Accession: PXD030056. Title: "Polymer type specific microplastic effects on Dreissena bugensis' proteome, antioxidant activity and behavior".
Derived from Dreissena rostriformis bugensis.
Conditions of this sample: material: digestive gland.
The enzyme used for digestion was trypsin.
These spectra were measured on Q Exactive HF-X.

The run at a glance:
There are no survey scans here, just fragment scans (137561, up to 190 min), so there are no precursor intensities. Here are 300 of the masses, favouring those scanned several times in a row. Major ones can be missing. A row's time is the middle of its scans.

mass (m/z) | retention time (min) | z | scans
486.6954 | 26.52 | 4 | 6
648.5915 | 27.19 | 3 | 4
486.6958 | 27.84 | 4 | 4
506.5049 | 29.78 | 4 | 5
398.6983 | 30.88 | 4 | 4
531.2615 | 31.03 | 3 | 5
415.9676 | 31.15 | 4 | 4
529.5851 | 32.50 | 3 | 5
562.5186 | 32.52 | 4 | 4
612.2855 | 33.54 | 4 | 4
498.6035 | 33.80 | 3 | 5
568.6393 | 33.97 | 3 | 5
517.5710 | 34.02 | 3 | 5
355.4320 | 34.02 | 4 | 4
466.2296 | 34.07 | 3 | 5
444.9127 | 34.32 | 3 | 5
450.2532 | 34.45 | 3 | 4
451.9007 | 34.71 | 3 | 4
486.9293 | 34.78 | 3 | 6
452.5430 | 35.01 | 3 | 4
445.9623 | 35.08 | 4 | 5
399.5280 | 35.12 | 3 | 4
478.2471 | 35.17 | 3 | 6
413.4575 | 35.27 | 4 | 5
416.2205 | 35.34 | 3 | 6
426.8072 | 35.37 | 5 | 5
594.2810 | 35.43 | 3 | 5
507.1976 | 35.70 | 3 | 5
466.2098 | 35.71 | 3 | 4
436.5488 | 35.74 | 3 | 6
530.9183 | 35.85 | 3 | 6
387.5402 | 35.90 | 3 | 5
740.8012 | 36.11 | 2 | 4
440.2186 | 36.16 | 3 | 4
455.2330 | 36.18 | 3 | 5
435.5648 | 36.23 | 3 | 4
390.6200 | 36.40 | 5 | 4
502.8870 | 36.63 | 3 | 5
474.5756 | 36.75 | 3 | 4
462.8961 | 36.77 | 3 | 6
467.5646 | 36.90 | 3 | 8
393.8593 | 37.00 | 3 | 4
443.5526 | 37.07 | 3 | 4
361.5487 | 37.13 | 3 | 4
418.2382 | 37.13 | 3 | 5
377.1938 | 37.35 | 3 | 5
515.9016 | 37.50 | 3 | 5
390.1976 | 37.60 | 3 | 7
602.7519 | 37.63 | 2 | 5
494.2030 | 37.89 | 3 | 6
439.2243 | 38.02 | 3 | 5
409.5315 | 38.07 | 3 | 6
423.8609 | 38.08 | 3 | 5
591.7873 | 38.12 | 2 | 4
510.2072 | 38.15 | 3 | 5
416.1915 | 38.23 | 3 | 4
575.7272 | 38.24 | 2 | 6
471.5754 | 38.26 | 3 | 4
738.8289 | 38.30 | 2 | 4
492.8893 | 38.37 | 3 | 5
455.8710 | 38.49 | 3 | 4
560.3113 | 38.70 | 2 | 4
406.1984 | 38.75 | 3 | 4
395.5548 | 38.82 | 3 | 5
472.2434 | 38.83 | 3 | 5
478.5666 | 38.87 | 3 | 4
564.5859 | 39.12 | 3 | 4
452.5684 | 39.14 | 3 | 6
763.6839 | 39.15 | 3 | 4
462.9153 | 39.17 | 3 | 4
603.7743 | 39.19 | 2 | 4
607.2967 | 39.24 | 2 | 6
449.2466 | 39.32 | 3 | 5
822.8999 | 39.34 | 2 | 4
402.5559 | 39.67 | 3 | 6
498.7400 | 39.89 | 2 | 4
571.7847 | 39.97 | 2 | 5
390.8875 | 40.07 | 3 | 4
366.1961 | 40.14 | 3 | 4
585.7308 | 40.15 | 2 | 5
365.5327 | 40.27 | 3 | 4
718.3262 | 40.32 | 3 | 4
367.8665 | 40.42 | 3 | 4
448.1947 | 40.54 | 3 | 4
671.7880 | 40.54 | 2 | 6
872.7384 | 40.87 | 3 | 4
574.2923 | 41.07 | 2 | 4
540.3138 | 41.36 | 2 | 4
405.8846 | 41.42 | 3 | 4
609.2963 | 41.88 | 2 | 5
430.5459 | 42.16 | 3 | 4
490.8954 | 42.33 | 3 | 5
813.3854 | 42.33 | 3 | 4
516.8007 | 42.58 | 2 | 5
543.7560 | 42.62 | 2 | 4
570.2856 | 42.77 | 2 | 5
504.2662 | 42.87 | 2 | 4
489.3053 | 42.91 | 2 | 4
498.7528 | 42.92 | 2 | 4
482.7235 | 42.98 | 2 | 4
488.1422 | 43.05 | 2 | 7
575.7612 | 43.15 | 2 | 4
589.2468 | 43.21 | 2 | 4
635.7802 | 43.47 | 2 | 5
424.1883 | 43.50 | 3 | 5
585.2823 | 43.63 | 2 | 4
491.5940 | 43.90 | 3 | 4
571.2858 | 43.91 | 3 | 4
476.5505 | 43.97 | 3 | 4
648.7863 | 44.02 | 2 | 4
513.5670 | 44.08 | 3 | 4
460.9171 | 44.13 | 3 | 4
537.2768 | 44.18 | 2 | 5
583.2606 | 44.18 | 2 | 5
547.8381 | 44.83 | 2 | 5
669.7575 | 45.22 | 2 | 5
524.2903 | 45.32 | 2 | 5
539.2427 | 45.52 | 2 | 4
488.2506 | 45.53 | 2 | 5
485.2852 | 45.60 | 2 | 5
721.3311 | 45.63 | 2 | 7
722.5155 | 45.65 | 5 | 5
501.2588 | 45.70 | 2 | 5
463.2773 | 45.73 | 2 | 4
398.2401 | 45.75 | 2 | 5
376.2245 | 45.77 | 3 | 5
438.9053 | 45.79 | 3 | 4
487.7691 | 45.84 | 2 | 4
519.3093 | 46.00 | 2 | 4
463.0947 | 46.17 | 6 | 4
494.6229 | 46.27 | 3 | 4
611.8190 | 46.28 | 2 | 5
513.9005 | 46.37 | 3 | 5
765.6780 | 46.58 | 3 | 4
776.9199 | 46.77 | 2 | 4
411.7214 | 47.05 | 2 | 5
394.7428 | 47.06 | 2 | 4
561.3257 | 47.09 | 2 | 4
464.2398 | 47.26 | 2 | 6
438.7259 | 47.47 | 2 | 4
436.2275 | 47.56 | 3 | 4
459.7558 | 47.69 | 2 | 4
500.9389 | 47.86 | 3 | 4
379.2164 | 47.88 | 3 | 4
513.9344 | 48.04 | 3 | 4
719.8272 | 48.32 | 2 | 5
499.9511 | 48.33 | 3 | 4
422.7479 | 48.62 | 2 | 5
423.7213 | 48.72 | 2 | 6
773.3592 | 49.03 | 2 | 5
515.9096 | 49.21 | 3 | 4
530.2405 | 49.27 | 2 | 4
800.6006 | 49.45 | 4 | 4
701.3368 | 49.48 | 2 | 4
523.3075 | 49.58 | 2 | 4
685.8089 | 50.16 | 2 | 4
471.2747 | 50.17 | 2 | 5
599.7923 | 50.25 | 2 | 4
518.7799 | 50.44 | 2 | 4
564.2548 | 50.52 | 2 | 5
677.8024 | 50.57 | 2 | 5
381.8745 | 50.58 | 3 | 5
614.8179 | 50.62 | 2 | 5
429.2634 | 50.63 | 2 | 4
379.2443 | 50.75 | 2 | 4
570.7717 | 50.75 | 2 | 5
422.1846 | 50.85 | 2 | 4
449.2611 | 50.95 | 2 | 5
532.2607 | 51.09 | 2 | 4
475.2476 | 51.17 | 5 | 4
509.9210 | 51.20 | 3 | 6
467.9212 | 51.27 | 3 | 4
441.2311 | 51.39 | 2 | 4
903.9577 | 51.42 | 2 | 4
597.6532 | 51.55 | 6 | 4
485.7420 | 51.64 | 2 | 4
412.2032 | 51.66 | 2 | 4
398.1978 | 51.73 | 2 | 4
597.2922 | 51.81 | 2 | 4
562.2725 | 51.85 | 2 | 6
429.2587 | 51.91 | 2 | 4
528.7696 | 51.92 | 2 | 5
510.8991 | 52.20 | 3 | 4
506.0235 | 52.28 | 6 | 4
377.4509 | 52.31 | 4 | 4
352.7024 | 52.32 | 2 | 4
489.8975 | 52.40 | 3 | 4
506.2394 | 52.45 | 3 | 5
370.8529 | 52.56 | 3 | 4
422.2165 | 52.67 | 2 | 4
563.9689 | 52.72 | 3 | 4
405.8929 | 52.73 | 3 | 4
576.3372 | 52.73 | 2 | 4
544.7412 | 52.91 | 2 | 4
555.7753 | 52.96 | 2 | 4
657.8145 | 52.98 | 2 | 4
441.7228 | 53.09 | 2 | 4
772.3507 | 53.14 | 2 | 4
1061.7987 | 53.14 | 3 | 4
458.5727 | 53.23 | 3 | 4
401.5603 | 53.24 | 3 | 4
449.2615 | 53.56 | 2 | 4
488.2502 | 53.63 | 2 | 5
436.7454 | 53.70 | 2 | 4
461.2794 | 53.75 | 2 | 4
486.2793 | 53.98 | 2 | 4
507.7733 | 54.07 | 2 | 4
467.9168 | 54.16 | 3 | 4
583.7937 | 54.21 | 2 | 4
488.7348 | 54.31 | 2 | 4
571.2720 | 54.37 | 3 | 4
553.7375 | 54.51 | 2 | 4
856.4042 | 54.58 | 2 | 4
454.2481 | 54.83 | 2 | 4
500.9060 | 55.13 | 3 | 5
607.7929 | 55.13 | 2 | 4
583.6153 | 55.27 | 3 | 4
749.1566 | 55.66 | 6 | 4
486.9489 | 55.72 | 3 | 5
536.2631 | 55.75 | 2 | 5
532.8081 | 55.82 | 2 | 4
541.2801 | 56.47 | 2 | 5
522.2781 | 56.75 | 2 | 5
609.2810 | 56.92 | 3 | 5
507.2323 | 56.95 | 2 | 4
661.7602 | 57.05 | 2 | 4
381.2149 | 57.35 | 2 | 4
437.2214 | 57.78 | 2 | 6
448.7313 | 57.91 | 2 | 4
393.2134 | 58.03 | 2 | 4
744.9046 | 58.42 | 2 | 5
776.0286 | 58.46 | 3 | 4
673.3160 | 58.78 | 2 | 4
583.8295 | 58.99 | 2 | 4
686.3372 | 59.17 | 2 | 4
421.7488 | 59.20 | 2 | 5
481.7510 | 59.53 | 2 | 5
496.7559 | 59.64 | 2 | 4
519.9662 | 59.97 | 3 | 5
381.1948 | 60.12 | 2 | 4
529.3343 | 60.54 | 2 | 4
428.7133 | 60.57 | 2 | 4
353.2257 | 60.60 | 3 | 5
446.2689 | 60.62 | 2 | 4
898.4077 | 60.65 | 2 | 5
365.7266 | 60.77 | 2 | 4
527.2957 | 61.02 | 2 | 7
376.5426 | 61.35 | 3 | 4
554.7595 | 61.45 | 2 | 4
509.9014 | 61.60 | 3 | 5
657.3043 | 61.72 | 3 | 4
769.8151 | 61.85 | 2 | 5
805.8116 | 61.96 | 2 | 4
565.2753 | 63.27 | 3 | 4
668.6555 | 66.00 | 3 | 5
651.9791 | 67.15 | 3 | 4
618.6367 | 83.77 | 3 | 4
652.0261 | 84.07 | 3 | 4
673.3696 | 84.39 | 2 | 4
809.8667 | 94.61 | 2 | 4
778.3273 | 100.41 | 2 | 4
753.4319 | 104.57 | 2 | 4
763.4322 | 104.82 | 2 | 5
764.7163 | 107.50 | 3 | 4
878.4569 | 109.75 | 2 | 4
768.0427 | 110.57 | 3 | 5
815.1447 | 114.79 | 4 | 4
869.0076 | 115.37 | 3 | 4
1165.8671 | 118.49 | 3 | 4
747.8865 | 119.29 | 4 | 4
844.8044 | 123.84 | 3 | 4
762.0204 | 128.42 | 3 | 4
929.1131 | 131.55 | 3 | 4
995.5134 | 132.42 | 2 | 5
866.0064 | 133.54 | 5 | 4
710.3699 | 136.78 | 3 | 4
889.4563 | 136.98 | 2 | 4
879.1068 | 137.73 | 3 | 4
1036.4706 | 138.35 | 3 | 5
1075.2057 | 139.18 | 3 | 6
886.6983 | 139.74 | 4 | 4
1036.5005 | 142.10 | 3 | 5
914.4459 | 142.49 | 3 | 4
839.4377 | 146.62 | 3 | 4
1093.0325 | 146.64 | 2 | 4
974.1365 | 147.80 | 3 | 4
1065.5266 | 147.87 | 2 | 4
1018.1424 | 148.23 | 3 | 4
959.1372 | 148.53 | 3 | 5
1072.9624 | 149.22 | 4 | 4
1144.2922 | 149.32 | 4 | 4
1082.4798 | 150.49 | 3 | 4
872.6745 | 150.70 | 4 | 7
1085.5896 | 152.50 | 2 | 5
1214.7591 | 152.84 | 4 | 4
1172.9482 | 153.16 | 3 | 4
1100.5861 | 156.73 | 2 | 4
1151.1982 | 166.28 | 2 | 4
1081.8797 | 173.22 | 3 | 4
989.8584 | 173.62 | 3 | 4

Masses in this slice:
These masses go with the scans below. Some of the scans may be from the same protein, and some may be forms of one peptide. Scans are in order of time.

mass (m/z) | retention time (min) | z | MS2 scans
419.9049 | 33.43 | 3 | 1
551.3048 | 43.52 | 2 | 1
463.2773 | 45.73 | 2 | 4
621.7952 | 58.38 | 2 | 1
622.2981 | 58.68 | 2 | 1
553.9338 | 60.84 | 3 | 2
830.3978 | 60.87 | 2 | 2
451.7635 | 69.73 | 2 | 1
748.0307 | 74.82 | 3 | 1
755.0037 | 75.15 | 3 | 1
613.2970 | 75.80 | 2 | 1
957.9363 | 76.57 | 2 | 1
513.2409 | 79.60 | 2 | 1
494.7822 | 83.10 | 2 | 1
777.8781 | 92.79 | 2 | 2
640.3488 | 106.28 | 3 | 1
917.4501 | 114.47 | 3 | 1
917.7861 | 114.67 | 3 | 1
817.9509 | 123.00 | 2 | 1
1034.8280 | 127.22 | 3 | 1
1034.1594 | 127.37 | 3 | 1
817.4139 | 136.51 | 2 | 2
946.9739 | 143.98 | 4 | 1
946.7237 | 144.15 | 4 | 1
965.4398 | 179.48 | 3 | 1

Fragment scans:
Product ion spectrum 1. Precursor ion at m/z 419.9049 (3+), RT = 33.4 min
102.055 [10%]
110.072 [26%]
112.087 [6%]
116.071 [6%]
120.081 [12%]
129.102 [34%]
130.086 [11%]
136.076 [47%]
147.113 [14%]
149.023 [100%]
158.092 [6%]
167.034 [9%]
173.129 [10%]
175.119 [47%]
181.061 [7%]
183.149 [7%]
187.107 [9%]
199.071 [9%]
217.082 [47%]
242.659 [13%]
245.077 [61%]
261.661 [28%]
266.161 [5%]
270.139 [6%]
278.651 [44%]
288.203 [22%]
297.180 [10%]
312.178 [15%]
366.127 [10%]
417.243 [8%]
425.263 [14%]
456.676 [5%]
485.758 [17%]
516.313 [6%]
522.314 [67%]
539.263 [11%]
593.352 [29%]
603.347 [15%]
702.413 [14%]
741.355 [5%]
Sequences that fit:
1) RRQDVSVELR	0.99
Source protein: Importin subunit alpha (DPMN_054869, A0A9D4HRZ2, Dreissena polymorpha)
Labelled peaks: immonium E (102.055), immonium R-17 (112.087), y1-17 (158.092), y1 (175.119), b4-17^2+ (270.139), b4^2+ (278.651), y2 (288.203), y3 (417.243), b8^2+ (485.758), y4 (516.313), b4-17 (539.263), y5 (603.347), y6 (702.413)

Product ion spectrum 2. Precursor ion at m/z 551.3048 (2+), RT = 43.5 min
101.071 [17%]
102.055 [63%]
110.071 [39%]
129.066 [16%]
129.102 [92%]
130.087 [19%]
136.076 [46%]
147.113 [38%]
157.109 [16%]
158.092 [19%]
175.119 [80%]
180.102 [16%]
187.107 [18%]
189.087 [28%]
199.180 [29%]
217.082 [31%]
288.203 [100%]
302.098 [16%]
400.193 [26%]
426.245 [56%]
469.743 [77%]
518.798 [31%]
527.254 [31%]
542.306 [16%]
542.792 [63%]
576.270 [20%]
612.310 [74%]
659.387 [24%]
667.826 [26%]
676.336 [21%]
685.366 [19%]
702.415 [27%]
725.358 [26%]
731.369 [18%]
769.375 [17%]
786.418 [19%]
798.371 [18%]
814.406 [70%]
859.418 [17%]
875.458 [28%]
Against scan 1, the neutral mass is about 156.10 Da lighter. Shared peaks include that scan's y1, y2 and y6.
Sequences that fit:
1) RQDVSVELR	0.99
Source protein: Importin subunit alpha (DPMN_054869, A0A9D4HRZ2, Dreissena polymorpha)
Labelled peaks: immonium Q (101.071), immonium E (102.055), y1-18 (157.109), y1-17 (158.092), y1 (175.119), y2 (288.203), b3 (400.193), p-17^2+ (542.792), b6 (685.366), y6 (702.415), b7 (814.406)

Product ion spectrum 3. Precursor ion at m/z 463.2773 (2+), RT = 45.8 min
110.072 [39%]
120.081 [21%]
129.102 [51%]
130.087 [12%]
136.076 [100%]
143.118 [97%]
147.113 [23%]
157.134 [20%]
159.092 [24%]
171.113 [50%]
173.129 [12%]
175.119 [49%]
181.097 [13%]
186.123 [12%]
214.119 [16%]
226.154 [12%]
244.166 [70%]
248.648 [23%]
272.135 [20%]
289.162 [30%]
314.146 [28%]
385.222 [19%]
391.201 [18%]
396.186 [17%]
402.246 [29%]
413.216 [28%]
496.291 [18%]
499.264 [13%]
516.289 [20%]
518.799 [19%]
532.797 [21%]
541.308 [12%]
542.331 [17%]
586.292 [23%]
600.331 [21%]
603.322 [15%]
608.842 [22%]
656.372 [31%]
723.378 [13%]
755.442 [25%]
Sequences that fit:
1) AVVNAGAVPK	0.99
Source protein: Importin subunit alpha (DPMN_054869, A0A9D4HRZ2, Dreissena polymorpha)
Labelled peaks: y1-18 (129.102), y1-17 (130.087), a2 (143.118), y1 (147.113), b2 (171.113), y2-18 (226.154), y2 (244.166), int NAGA (314.146), y6 (542.331), y7 (656.372), y8 (755.442)

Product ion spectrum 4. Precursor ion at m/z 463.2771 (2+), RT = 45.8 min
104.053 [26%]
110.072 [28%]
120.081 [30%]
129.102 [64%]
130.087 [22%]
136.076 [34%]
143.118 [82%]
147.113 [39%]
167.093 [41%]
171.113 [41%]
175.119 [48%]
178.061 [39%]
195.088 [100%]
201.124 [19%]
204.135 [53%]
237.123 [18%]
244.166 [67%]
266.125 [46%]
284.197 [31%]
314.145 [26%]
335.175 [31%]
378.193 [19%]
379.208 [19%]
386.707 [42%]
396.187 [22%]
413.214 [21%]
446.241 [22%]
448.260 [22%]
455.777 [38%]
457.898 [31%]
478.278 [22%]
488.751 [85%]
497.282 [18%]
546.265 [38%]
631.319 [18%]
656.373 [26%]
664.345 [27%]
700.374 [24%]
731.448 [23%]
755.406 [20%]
The same precursor as scan 3 and at about the same time. Recurring here: scan 3's b2, y1, y2 and y7.
Sequences that fit:
1) AVVNAGAVPK	0.90
Source protein: Importin subunit alpha (DPMN_054869, A0A9D4HRZ2, Dreissena polymorpha)
Labelled peaks: y1-18 (129.102), y1-17 (130.087), a2 (143.118), y1 (147.113), b2 (171.113), y2 (244.166), y7 (656.373)
Likely co-fragmented peptide: GHAIVLMGK, 2+, precursor 463.27. Ions: b2 (195.088), y2 (204.135), b3 (266.125), y3 (335.175), b4 (379.208), y4 (448.260), b5 (478.278), y7 (731.448)

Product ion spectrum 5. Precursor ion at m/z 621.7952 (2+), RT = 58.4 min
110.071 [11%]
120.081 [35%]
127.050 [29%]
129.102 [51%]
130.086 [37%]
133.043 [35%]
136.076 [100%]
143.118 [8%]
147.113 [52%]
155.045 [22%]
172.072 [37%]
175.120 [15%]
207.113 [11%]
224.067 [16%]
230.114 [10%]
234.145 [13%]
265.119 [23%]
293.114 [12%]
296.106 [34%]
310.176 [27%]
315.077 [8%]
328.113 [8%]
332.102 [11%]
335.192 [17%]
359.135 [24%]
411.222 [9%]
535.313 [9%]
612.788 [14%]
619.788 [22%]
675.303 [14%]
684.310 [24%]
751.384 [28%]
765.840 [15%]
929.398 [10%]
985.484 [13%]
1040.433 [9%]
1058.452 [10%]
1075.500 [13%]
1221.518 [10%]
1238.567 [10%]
Sequences that fit:
1) QESFSESITSK	0.99
Source protein: Arf-GAP domain-containing protein (DPMN_051892, A0A9D4CK80, Dreissena polymorpha)
Labelled peaks: immonium F (120.081), y1-18 (129.102), y1-17 (130.086), y1 (147.113), a2 (230.114), y2 (234.145), b3-17 (328.113), y3 (335.192), y5 (535.313), p-18^2+ (612.788), y7 (751.384), y9 (985.484)
Likely co-fragmented peptide: GNC(+57.02)YEYTDREYTYK, 3+, precursor 621.26. Ions: b2 (172.072), y2 (310.176), b3 (332.102), y3 (411.222), y8 (1075.500), y9 (1238.567)

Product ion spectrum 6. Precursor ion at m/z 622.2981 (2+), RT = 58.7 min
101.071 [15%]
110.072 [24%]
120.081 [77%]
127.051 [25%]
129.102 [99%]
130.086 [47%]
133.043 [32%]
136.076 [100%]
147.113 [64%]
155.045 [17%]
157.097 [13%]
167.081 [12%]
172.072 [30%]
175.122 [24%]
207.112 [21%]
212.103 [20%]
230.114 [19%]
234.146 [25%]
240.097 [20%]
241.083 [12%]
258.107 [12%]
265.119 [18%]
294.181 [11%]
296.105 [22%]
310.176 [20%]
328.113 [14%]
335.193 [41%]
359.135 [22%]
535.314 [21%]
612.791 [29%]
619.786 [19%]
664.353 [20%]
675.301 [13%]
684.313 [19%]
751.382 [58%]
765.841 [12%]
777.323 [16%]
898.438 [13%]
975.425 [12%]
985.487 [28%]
Sequences that fit:
1) QESFSESITSK as its M+1 isotope	0.99
Source protein: Arf-GAP domain-containing protein (DPMN_051892, A0A9D4CK80, Dreissena polymorpha)
Labelled peaks: a1 (101.071), immonium F (120.081), y1-18 (129.102), y1-17 (130.086), y1 (147.113), a2 (230.114), y2 (234.146), b2-18 (240.097), b2-17 (241.083), b2 (258.107), b3-17 (328.113), y3 (335.193), y5 (535.314), p-18^2+ (612.791), y6 (664.353), y7 (751.382), y9 (985.487)

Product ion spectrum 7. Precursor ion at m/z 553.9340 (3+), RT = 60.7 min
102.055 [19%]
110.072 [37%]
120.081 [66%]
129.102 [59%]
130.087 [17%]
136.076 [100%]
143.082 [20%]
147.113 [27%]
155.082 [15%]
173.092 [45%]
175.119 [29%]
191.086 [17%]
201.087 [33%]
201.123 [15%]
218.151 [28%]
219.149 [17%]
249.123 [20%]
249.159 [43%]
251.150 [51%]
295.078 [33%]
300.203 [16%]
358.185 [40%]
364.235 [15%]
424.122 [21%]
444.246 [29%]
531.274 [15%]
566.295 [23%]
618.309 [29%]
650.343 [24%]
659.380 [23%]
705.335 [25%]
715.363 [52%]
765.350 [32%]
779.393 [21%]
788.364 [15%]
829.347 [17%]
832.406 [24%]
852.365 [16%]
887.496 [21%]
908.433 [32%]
Sequences that fit:
1) LHIDSYTDPSSPEAK	0.99
Source protein: Arf-GAP domain-containing protein (DPMN_051892, A0A9D4CK80, Dreissena polymorpha)
Labelled peaks: immonium E (102.055), immonium H (110.072), y1-18 (129.102), y1-17 (130.087), immonium Y (136.076), y1 (147.113), int EA-28 (173.092), int EA (201.087), y2-17 (201.123), y2 (218.151), b2 (251.150), y7^2+ (358.185), b3 (364.235), y4 (444.246), y5 (531.274), b5 (566.295), y6 (618.309), y7 (715.363)

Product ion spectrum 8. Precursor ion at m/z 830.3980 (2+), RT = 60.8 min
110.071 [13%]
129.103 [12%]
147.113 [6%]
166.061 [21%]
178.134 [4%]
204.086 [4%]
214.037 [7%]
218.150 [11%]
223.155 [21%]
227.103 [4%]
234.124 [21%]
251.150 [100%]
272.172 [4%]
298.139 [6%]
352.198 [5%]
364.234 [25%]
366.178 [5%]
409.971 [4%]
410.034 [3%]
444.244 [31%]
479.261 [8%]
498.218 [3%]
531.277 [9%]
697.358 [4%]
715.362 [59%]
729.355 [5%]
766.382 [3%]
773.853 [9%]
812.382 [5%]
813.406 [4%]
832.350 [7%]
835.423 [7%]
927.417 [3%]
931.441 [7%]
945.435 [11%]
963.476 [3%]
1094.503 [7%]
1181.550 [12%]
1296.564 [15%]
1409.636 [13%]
Same neutral mass as scan 7, in a different charge state and at about the same time. The peaks in common include that scan's b2, b3, y1, y2, y4, y5 and y7.
Sequences that fit:
1) LHIDSYTDPSSPEAK	0.99
Source protein: Arf-GAP domain-containing protein (DPMN_051892, A0A9D4CK80, Dreissena polymorpha)
Labelled peaks: immonium H (110.071), y1-18 (129.103), y1 (147.113), y2 (218.150), a2 (223.155), int PE (227.103), b2 (251.150), int PEA (298.139), b3 (364.234), int HID (366.178), y4 (444.244), b4 (479.261), int PSSPE (498.218), y5 (531.277), y7-18 (697.358), y7 (715.362), b6 (729.355), y14^2+ (773.853), b7-18 (812.382), b8-18 (927.417), y9 (931.441), b8 (945.435), y10 (1094.503), y11 (1181.550), y12 (1296.564), y13 (1409.636)

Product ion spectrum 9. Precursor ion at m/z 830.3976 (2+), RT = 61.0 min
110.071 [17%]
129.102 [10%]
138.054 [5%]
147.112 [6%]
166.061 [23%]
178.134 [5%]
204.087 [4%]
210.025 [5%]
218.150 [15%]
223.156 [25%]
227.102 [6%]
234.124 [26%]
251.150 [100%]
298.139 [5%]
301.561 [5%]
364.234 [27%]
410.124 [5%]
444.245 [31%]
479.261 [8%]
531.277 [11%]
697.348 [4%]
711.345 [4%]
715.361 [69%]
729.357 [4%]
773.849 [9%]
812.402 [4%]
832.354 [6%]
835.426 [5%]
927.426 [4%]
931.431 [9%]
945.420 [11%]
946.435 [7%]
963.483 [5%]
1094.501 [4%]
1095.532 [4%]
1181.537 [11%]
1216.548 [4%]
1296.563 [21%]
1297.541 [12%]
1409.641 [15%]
The same neutral mass as scan 7, at another charge and at about the same time. Recurring here: scan 7's b2, b3, y1, y2, y4, y5 and y7.
Sequences that fit:
1) LHIDSYTDPSSPEAK	0.99
Source protein: Arf-GAP domain-containing protein (DPMN_051892, A0A9D4CK80, Dreissena polymorpha)
Labelled peaks: immonium H (110.071), y1-18 (129.102), y1 (147.112), y2 (218.150), a2 (223.156), int PE (227.102), b2 (251.150), int PEA (298.139), b3 (364.234), y4 (444.245), b4 (479.261), y5 (531.277), y7-18 (697.348), b6-18 (711.345), y7 (715.361), b6 (729.357), y14^2+ (773.849), b8-18 (927.426), y9 (931.431), y10 (1094.501), y11 (1181.537), b11 (1216.548), y12 (1296.563), y13 (1409.641)

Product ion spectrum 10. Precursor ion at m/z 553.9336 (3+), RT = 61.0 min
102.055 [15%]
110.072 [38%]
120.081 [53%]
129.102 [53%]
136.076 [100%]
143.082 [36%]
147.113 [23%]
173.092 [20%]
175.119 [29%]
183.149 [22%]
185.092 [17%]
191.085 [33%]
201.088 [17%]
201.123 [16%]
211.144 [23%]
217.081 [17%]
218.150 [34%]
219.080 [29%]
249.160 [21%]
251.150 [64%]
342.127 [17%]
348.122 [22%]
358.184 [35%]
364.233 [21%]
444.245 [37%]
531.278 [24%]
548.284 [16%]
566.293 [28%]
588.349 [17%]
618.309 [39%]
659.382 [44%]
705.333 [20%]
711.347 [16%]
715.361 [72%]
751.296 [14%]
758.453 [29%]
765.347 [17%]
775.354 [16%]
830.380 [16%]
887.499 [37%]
Same precursor as scan 7 and at about the same time. The peaks in common include scan 7's b5, y1, y2, y4, y5, y6, y7 and y7^2+.
Sequences that fit:
1) LHIDSYTDPSSPEAK	0.99
Source protein: Arf-GAP domain-containing protein (DPMN_051892, A0A9D4CK80, Dreissena polymorpha)
Labelled peaks: immonium E (102.055), immonium H (110.072), y1-18 (129.102), immonium Y (136.076), y1 (147.113), int EA-28 (173.092), int PS (185.092), int EA (201.088), y2-17 (201.123), int TD (217.081), y2 (218.150), b2 (251.150), y7^2+ (358.184), b3 (364.233), y4 (444.245), y5 (531.278), b5-18 (548.284), b5 (566.293), y6 (618.309), b6-18 (711.347), y7 (715.361), y14-17^2+ (765.347)

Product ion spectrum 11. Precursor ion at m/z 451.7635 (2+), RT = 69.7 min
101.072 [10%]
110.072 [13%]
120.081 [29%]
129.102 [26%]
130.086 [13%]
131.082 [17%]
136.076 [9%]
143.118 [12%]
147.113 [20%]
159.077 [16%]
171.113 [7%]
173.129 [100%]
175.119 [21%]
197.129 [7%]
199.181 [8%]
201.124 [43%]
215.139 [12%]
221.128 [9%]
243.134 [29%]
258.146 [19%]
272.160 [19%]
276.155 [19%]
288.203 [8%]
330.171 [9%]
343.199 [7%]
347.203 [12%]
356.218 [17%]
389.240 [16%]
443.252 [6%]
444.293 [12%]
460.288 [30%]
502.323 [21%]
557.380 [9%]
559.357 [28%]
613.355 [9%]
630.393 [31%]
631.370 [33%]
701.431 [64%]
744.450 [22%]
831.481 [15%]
Sequences that fit:
1) ASLELIEK	0.98
Source protein: Importin subunit alpha (DPMN_054869, A0A9D4HRZ2, Dreissena polymorpha)
Labelled peaks: y1-18 (129.102), y1-17 (130.086), a2 (131.082), y1 (147.113), b2 (159.077), y2-18 (258.146), b3 (272.160), y2 (276.155), int LEL (356.218), y3 (389.240), p-17^2+ (443.252), y4 (502.323), y5-18 (613.355), y5 (631.370), y6 (744.450), y7 (831.481)

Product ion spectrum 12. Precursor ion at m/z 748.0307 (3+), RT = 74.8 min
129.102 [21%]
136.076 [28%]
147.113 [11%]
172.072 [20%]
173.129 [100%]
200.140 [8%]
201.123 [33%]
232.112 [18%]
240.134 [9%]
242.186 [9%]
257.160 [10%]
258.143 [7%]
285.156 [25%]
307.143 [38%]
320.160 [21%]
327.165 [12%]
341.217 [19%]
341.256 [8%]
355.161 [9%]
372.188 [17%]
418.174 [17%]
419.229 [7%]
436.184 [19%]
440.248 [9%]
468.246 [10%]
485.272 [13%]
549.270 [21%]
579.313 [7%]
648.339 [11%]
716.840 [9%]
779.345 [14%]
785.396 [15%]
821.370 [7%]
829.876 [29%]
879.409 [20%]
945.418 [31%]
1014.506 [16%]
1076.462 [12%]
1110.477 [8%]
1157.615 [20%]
Sequences that fit: no reliable match

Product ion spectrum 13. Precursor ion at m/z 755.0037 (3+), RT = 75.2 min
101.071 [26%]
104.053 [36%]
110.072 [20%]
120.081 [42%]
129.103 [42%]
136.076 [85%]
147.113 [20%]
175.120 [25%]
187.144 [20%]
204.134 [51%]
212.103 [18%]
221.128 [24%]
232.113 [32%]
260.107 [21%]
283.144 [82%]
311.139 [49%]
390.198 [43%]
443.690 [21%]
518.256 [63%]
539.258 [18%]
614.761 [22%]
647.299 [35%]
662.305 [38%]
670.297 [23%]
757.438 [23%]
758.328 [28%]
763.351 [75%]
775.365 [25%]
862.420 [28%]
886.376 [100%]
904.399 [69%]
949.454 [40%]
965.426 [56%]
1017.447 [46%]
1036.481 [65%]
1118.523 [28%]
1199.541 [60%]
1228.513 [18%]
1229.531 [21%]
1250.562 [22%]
Sequences that fit:
1) GVSHSAMTDMQTIEQEGAGQ(+0.98)GK	0.98
Source protein: Arf-GAP domain-containing protein (DPMN_051892, A0A9D4CK80, Dreissena polymorpha)
Labelled peaks: immonium Q (101.071), immonium M (104.053), immonium H (110.072), a2 (129.103), y1 (147.113), y2 (204.134), int MQ-28 (232.113), int MQ (260.107), y4 (390.198), b9^2+ (443.690), y6 (518.256), b6 (539.258), b12-18^2+ (614.761), y7 (647.299), b7 (670.297), y8-17 (758.328), y8 (775.365), b9 (886.376), y9 (904.399), y11 (1118.523), b12-18 (1228.513)

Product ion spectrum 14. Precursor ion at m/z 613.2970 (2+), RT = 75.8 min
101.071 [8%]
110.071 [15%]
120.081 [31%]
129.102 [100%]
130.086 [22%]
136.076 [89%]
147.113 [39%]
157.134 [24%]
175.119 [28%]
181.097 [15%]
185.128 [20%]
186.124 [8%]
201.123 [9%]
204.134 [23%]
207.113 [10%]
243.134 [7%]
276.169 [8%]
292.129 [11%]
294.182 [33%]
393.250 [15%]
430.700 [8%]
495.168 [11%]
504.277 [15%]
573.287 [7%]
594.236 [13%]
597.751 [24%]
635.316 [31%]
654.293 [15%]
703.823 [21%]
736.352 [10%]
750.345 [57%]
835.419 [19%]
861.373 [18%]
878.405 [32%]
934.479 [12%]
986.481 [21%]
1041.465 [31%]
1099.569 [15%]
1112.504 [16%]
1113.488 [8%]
Sequences that fit:
1) LAYQDMSIER	0.99
Source protein: Arf-GAP domain-containing protein (DPMN_051892, A0A9D4CK80, Dreissena polymorpha)
Labelled peaks: immonium Q (101.071), immonium Y (136.076), a2 (157.134), y1 (175.119), b2 (185.128), int SI (201.123), int IE (243.134), int YQ (292.129), y7-18^2+ (430.700), y4 (504.277), y5 (635.316), y6 (750.345), y7-17 (861.373), y7 (878.405), y8 (1041.465), y9 (1112.504)

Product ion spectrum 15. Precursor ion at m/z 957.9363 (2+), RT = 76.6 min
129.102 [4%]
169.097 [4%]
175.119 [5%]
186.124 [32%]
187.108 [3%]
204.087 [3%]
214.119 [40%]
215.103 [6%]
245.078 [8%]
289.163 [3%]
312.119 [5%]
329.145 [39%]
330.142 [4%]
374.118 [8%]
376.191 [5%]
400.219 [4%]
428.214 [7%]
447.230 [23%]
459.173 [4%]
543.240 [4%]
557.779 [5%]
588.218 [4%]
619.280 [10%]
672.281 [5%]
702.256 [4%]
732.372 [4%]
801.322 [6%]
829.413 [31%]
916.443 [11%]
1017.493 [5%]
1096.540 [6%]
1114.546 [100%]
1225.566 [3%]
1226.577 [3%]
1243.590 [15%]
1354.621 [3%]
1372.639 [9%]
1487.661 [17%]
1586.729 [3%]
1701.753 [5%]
Sequences that fit:
1) NVDVDEEPTSPLGDASNR	0.99
Source protein: Importin subunit alpha (DPMN_054869, A0A9D4HRZ2, Dreissena polymorpha)
Labelled peaks: y1 (175.119), a2 (186.124), int VD-28 (187.108), b2 (214.119), int VD (215.103), int DE (245.078), y2 (289.163), b3-17 (312.119), b3 (329.145), int DEE (374.118), y3 (376.191), a4 (400.219), b4 (428.214), y4 (447.230), int DVDE (459.173), b5 (543.240), y11^2+ (557.779), y6 (619.280), b6 (672.281), y7 (732.372), b7 (801.322), y8 (829.413), y9 (916.443), y10 (1017.493), y11-18 (1096.540), y11 (1114.546), y12-18 (1225.566), y12-17 (1226.577), y12 (1243.590), y13-18 (1354.621), y13 (1372.639), y14 (1487.661), y15 (1586.729), y16 (1701.753)

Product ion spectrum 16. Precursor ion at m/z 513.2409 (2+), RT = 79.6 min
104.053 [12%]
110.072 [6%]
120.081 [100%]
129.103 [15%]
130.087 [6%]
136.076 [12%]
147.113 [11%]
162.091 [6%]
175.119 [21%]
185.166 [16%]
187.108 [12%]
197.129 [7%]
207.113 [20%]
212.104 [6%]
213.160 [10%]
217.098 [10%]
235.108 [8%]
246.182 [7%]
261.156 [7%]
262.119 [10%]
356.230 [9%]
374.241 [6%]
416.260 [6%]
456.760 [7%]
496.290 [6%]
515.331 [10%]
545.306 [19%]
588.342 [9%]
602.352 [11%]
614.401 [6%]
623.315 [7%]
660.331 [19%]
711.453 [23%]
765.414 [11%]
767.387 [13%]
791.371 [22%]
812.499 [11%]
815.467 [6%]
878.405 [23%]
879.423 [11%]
Sequences that fit:
1) FSMDQLER	0.99
Source protein: Arf-GAP domain-containing protein (DPMN_051892, A0A9D4CK80, Dreissena polymorpha)
Labelled peaks: immonium M (104.053), immonium F (120.081), y1 (175.119), a2 (207.113), b2-18 (217.098), b2 (235.108), y4 (545.306), y5 (660.331), y6 (791.371), y7 (878.405)
Likely co-fragmented peptide: LVTPVVLQR, 2+, precursor 512.83. Ions: b2 (213.160), y3 (416.260), y4 (515.331), y5 (614.401), y6 (711.453), y7 (812.499)

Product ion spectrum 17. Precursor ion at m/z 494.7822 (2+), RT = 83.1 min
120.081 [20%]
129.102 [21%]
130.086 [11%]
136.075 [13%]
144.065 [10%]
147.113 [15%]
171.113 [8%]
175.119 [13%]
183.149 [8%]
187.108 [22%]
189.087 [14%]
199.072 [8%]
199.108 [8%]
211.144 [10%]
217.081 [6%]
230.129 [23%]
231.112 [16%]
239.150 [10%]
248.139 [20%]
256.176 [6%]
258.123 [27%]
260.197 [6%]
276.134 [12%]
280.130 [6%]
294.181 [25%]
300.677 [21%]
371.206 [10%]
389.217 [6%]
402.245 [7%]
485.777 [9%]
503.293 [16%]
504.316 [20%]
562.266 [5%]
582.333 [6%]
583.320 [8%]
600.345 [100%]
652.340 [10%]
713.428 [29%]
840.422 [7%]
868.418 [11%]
Sequences that fit:
1) QFLPTLNR	0.99
Source protein: Importin subunit alpha (DPMN_054869, A0A9D4HRZ2, Dreissena polymorpha)
Labelled peaks: immonium F (120.081), int PT-28 (171.113), y1 (175.119), int LP-28 (183.149), int PT (199.108), int LP (211.144), a2 (248.139), b2-18 (258.123), b2 (276.134), y5^2+ (300.677), b3-18 (371.206), b3 (389.217), y3 (402.245), p-18^2+ (485.777), y4 (503.293), y5-18 (582.333), y5-17 (583.320), y5 (600.345), y6 (713.428)

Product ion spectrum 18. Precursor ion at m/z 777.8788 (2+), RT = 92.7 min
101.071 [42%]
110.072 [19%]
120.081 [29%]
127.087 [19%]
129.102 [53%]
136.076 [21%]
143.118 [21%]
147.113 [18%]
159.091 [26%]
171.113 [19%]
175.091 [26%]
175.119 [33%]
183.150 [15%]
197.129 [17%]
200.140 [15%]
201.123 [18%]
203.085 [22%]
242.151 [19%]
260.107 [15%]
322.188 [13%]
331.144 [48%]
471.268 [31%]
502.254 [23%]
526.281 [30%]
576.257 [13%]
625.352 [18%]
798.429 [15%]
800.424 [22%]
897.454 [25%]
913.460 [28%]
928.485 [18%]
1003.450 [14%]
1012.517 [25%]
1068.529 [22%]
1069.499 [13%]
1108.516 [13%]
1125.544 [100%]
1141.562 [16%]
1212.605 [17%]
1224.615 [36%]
Sequences that fit:
1) AMQVGGNSNAVGFFR	0.99
Source protein: Arf-GAP domain-containing protein (DPMN_051892, A0A9D4CK80, Dreissena polymorpha)
Labelled peaks: immonium Q (101.071), immonium F (120.081), int AV-28 (143.118), int AV (171.113), a2 (175.091), y1 (175.119), b2 (203.085), int MQ (260.107), y2 (322.188), b3 (331.144), y4 (526.281), y5 (625.352), y8 (897.454), y10 (1068.529), y11-17 (1108.516), y11 (1125.544), y12 (1224.615)

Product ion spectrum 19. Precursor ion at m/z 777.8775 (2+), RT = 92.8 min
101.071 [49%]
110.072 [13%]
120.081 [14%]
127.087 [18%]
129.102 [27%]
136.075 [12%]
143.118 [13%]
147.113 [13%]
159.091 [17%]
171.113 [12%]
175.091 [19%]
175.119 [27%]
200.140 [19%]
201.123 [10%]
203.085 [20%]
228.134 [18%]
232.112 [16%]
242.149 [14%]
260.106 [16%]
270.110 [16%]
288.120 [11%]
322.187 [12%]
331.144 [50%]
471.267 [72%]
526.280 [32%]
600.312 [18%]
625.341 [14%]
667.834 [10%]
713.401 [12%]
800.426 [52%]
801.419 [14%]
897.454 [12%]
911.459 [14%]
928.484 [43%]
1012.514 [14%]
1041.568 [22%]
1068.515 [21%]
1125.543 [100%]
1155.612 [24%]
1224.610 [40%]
The same precursor as scan 18 and at about the same time. Recurring here: scan 18's y1, y2, y4, y5, y8, y10, y11 and y12.
Sequences that fit:
1) AMQVGGNSNAVGFFR	0.99
Source protein: Arf-GAP domain-containing protein (DPMN_051892, A0A9D4CK80, Dreissena polymorpha)
Labelled peaks: immonium Q (101.071), immonium F (120.081), a2 (175.091), y1 (175.119), b2 (203.085), int AVG (228.134), y2 (322.187), b3 (331.144), y4 (526.280), y5 (625.341), y13-18^2+ (667.834), y8 (897.454), y10 (1068.515), y11 (1125.543), y12 (1224.610)

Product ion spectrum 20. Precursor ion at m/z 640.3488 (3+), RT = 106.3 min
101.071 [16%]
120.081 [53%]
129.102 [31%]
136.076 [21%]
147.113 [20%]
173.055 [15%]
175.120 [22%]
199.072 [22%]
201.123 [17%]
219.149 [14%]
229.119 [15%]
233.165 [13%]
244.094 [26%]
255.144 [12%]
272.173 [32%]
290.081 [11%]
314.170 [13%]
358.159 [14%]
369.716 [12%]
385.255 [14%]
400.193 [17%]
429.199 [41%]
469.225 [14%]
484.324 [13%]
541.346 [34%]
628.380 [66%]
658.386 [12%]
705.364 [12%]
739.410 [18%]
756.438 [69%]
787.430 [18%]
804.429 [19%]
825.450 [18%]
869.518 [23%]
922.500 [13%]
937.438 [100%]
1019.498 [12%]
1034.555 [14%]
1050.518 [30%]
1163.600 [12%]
Sequences that fit:
1) ERNPPIDDIIQSGVIPR	0.99
Source protein: Importin subunit alpha (DPMN_054869, A0A9D4HRZ2, Dreissena polymorpha)
Labelled peaks: immonium Q (101.071), y1 (175.120), int ID-28 (201.123), int ID (229.119), y2-17 (255.144), y2 (272.173), y7-18^2+ (369.716), y3 (385.255), b3 (400.193), b8^2+ (469.225), y4 (484.324), y5 (541.346), y6 (628.380), y7-17 (739.410), y7 (756.438), y8 (869.518), b8 (937.438), b9 (1050.518), b10 (1163.600)

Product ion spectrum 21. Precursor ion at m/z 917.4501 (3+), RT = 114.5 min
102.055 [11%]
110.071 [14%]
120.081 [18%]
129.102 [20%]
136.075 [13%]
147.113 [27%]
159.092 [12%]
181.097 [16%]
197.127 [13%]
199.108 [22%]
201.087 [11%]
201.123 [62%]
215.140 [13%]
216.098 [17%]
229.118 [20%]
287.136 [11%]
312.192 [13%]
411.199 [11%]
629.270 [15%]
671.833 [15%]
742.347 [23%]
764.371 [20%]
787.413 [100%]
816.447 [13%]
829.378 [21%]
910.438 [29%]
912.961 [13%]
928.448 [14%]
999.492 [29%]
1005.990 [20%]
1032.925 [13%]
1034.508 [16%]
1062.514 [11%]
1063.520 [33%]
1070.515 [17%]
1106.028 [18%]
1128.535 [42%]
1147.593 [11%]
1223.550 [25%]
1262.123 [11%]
Sequences that fit:
1) EVPTLAEGEGPSVEHALSMSPTEALAK	0.90
Source protein: Arf-GAP domain-containing protein (DPMN_051892, A0A9D4CK80, Dreissena polymorpha)
Labelled peaks: a1 (102.055), immonium H (110.071), y1-18 (129.102), y1 (147.113), a2 (201.123), b2 (229.118), int PTL (312.192), y8 (816.447), y18^2+ (912.961), y20^2+ (1005.990), y10 (1034.508), b11-18 (1062.514), y21^2+ (1070.515), y22^2+ (1106.028), y11 (1147.593)
Likely co-fragmented peptide: AYHEQLSVAEITNAC(+57.02)FEPANQMVK, 3+, precursor 917.44. Ions: b5 (629.270), b6 (742.347), y7 (787.413), b7 (829.378), b8 (928.448), b9 (999.492), y9 (1063.520), b10 (1128.535), y10 (1223.550)

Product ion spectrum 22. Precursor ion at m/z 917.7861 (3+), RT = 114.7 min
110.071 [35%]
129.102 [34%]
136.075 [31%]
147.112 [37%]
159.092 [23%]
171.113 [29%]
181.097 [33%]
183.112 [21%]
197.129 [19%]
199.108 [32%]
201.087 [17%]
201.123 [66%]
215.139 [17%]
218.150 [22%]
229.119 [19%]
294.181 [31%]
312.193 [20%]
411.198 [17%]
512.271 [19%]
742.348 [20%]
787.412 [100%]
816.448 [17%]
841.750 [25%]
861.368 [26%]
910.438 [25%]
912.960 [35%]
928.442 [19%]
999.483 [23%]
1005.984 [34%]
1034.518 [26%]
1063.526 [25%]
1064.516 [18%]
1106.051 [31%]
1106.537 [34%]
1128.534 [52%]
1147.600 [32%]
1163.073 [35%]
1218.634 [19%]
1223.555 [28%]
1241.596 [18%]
Sequences that fit:
1) EVPTLAEGEGPSVEHALSMSPTEALAK as its M+1 isotope	0.90
Source protein: Arf-GAP domain-containing protein (DPMN_051892, A0A9D4CK80, Dreissena polymorpha)
Labelled peaks: immonium H (110.071), y1-18 (129.102), y1 (147.112), a2 (201.123), y2 (218.150), b2 (229.119), int PTL-18 (294.181), int PTL (312.193), int PTLAE (512.271), y8 (816.448), y18^2+ (912.960), y20^2+ (1005.984), y10 (1034.518), y11 (1147.600), y12 (1218.634)

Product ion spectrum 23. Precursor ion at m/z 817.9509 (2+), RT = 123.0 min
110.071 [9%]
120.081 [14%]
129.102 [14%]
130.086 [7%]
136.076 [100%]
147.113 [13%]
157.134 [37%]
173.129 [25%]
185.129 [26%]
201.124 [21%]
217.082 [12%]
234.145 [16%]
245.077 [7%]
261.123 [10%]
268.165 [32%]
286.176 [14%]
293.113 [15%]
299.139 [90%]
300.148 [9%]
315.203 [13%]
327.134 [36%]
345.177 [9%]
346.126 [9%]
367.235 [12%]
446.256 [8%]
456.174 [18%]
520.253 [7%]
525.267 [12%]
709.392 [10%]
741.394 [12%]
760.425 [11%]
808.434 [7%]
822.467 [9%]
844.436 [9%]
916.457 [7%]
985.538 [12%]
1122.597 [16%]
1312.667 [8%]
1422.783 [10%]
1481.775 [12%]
Sequences that fit:
1) NPPIDDIIQSGVIPR as its M+1 isotope	0.60
Source protein: Importin subunit alpha (DPMN_054869, A0A9D4HRZ2, Dreissena polymorpha), if the peptide is right
Labelled peaks: y14^2+ (760.425), p-18^2+ (808.434), y13 (1422.783)

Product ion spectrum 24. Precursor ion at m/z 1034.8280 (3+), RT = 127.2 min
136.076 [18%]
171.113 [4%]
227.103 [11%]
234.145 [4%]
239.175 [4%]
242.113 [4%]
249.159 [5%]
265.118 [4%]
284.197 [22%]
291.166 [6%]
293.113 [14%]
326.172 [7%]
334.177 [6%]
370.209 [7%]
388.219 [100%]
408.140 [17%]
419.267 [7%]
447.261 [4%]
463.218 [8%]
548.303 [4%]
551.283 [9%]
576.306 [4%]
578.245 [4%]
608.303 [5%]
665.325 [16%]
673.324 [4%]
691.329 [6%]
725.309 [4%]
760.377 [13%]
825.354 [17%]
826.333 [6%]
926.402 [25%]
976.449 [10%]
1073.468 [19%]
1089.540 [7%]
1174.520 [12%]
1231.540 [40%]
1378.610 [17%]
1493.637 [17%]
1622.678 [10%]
Sequences that fit:
1) EVDFFAEHVDTVAPEPEVISEPMTAGQR as its M+2 isotope	0.60
Source protein: Arf-GAP domain-containing protein (DPMN_051892, A0A9D4CK80, Dreissena polymorpha), if the peptide is right
Labelled peaks: y7 (760.377), y9 (976.449), y10 (1089.540)

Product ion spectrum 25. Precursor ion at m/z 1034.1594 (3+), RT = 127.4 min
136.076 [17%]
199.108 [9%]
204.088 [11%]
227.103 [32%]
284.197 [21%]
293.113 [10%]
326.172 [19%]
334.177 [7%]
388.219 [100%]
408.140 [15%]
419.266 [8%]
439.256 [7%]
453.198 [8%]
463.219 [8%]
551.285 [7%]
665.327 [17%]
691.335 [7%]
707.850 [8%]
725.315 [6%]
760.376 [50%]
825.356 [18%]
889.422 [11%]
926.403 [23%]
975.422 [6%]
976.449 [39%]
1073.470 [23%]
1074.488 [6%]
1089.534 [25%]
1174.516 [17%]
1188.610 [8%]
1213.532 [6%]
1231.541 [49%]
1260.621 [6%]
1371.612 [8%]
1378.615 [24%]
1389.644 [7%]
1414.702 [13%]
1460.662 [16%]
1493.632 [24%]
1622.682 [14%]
Sequences that fit:
1) EVDFFAEHVDTVAPEPEVISEPMTAGQR	0.90
Source protein: Arf-GAP domain-containing protein (DPMN_051892, A0A9D4CK80, Dreissena polymorpha)
Labelled peaks: int PEV (326.172), int PEVI (439.256), int PEPE (453.198), y13^2+ (707.850), y7 (760.376), y8 (889.422), b8 (975.422), y9 (976.449), b9 (1074.488), y10 (1089.534), y11 (1188.610), b12-18 (1371.612), b12 (1389.644), y13 (1414.702), b13 (1460.662)

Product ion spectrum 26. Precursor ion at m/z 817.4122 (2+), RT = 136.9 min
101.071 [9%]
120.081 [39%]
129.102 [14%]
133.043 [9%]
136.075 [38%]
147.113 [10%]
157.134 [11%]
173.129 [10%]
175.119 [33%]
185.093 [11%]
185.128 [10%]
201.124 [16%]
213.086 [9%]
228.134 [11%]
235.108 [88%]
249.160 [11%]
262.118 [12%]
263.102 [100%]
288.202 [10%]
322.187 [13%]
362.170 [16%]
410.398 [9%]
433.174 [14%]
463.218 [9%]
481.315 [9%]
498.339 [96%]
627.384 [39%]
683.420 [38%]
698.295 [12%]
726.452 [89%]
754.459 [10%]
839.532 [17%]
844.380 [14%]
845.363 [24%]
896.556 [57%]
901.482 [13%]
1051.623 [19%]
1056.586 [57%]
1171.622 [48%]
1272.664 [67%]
Sequences that fit:
1) DFVTDC(+57.02)GIVEPLLR	0.99
Source protein: Importin subunit alpha (DPMN_054869, A0A9D4HRZ2, Dreissena polymorpha)
Labelled peaks: immonium F (120.081), immonium C(cam) (133.043), int VT-28 (173.129), y1 (175.119), int VT (201.124), a2 (235.108), b2 (263.102), y2 (288.202), b3 (362.170), b4 (463.218), y4-17 (481.315), y4 (498.339), y5 (627.384), y6 (726.452), y7 (839.532), y8 (896.556), y9 (1056.586), y10 (1171.622), y11 (1272.664)

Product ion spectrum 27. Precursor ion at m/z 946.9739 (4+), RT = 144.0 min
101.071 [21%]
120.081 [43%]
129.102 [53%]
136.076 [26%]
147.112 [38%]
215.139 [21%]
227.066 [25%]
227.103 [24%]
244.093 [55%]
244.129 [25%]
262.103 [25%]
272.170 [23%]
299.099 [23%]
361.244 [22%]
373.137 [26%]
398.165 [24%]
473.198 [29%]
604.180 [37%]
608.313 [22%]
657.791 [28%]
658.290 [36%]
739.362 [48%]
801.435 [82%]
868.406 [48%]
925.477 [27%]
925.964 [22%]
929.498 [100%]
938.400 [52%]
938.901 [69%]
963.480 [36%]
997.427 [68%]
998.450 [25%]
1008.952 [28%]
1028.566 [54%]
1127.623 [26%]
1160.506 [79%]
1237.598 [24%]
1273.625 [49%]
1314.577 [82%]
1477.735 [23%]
Sequences that fit:
1) AGPEVTNALTIMIEEN(+0.98)GGLDKIEALQGHENETVYK	0.15
2) AGPEVTNALTIMIEENGGLDKIEALQGHENETVYK as its M+1 isotope	0.15
Source protein: Importin subunit alpha (DPMN_054869, A0A9D4HRZ2, Dreissena polymorpha), if the peptide is right
Labelled peaks (first sequence): a2 (101.071), y1-18 (129.102), immonium Y (136.076), y1 (147.112), y20^3+ (739.362), y22^2+ (1237.598)

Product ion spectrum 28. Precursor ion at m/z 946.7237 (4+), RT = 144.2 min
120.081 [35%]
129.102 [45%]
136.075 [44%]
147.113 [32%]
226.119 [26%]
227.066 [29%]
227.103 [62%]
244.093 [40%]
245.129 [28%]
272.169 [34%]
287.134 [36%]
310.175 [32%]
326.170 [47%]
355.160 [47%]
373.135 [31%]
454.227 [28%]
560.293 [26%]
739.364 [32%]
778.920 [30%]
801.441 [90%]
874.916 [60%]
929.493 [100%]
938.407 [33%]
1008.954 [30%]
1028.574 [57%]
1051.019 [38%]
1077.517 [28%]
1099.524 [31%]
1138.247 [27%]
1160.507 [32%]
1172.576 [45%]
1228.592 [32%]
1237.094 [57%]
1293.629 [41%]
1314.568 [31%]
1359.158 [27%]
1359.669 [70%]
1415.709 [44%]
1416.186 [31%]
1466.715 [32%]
Sequences that fit:
1) AGPEVTNALTIMIEENGGLDKIEALQGHENETVYK	0.90
Source protein: Importin subunit alpha (DPMN_054869, A0A9D4HRZ2, Dreissena polymorpha)
Labelled peaks: y1-18 (129.102), immonium Y (136.075), y1 (147.113), b3 (226.119), int TNA (287.134), y2 (310.175), int PEV (326.170), b4 (355.160), int EEN (373.135), b5 (454.227), y19^2+ (1051.019), y20-17^2+ (1099.524), y21^2+ (1172.576), y22-17^2+ (1228.592), y22^2+ (1237.094), y23^2+ (1293.629), y24^2+ (1359.158), y24^2+ isotope (1359.669), y25^2+ (1415.709)

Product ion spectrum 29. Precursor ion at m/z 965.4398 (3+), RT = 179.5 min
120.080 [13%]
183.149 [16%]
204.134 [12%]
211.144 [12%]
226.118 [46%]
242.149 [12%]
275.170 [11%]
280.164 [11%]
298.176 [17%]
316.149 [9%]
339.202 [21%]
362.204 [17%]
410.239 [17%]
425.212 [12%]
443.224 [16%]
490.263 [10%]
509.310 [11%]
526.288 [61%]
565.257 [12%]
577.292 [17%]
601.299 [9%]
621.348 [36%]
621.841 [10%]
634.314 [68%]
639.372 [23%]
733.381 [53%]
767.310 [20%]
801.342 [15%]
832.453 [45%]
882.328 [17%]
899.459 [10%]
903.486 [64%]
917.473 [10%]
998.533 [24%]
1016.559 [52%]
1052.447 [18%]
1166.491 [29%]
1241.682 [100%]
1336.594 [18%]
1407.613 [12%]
Sequences that fit:
1) QNAIPDMSIQEM(+15.99)IAGINGIDSDMQMR	0.45
2) QNAIPDM(+15.99)SIQEMIAGINGIDSDMQMR	0.45
Source protein: Importin subunit alpha (DPMN_054869, A0A9D4HRZ2, Dreissena polymorpha)
Labelled peaks (first sequence): y4 (565.257), y6 (767.310), y7 (882.328), y9 (1052.447), y10 (1166.491), y12 (1336.594), y13 (1407.613)

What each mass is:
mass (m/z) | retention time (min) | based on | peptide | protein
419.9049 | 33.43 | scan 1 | RRQDVSVELR | Importin subunit alpha (A0A9D4HRZ2)
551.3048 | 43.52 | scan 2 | RQDVSVELR | Importin subunit alpha (A0A9D4HRZ2)
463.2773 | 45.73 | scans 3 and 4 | AVVNAGAVPK | Importin subunit alpha (A0A9D4HRZ2)
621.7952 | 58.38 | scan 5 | QESFSESITSK | Arf-GAP domain-containing protein (A0A9D4CK80)
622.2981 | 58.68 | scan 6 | QESFSESITSK as its M+1 isotope | Arf-GAP domain-containing protein (A0A9D4CK80)
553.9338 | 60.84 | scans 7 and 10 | LHIDSYTDPSSPEAK | Arf-GAP domain-containing protein (A0A9D4CK80)
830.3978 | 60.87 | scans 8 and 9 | LHIDSYTDPSSPEAK | Arf-GAP domain-containing protein (A0A9D4CK80)
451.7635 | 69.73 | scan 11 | ASLELIEK | Importin subunit alpha (A0A9D4HRZ2)
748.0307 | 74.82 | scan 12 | unknown | -
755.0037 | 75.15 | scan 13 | GVSHSAMTDMQTIEQEGAGQ(+0.98)GK | Arf-GAP domain-containing protein (A0A9D4CK80)
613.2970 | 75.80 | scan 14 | LAYQDMSIER | Arf-GAP domain-containing protein (A0A9D4CK80)
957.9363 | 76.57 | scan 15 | NVDVDEEPTSPLGDASNR | Importin subunit alpha (A0A9D4HRZ2)
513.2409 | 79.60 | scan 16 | FSMDQLER | Arf-GAP domain-containing protein (A0A9D4CK80)
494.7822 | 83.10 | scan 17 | QFLPTLNR | Importin subunit alpha (A0A9D4HRZ2)
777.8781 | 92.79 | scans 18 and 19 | AMQVGGNSNAVGFFR | Arf-GAP domain-containing protein (A0A9D4CK80)
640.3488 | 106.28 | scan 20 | ERNPPIDDIIQSGVIPR | Importin subunit alpha (A0A9D4HRZ2)
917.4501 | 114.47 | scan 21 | EVPTLAEGEGPSVEHALSMSPTEALAK | Arf-GAP domain-containing protein (A0A9D4CK80)
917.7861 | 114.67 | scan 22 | EVPTLAEGEGPSVEHALSMSPTEALAK as its M+1 isotope | Arf-GAP domain-containing protein (A0A9D4CK80)
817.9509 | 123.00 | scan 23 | NPPIDDIIQSGVIPR as its M+1 isotope (uncertain) | Importin subunit alpha (A0A9D4HRZ2), if the peptide is right
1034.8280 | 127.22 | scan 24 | EVDFFAEHVDTVAPEPEVISEPMTAGQR as its M+2 isotope (uncertain) | Arf-GAP domain-containing protein (A0A9D4CK80), if the peptide is right
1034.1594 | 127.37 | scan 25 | EVDFFAEHVDTVAPEPEVISEPMTAGQR | Arf-GAP domain-containing protein (A0A9D4CK80)
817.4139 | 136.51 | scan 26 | DFVTDC(+57.02)GIVEPLLR | Importin subunit alpha (A0A9D4HRZ2)
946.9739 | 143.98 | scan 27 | AGPEVTNALTIMIEEN(+0.98)GGLDKIEALQGHENETVYK (only a guess) | Importin subunit alpha (A0A9D4HRZ2), if the peptide is right
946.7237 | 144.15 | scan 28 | AGPEVTNALTIMIEENGGLDKIEALQGHENETVYK | Importin subunit alpha (A0A9D4HRZ2)
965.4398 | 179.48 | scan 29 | QNAIPDMSIQEM(+15.99)IAGINGIDSDMQMR (site uncertain) | Importin subunit alpha (A0A9D4HRZ2)

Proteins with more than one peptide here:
- Scans 1, 2, 3, 4, 11, 15, 17, 20, 26, 28 and 29: 10 peptides of Importin subunit alpha (DPMN_054869, A0A9D4HRZ2, Dreissena polymorpha). These scans cover residues 23-32, 45-88, 100-116, 150-159, 174-187, 223-230 and 426-468 of its 505 residues. Scans 23 and 27 may belong here too.
- Scans 5, 6, 7, 8, 9, 10, 13, 14, 16, 18, 19, 21, 22 and 25: 8 peptides of Arf-GAP domain-containing protein (DPMN_051892, A0A9D4CK80, Dreissena polymorpha). These scans cover residues 79-93, 133-175, 192-218, 290-299, 329-358 and 425-435 of its 556 residues. Scan 24 may belong here too.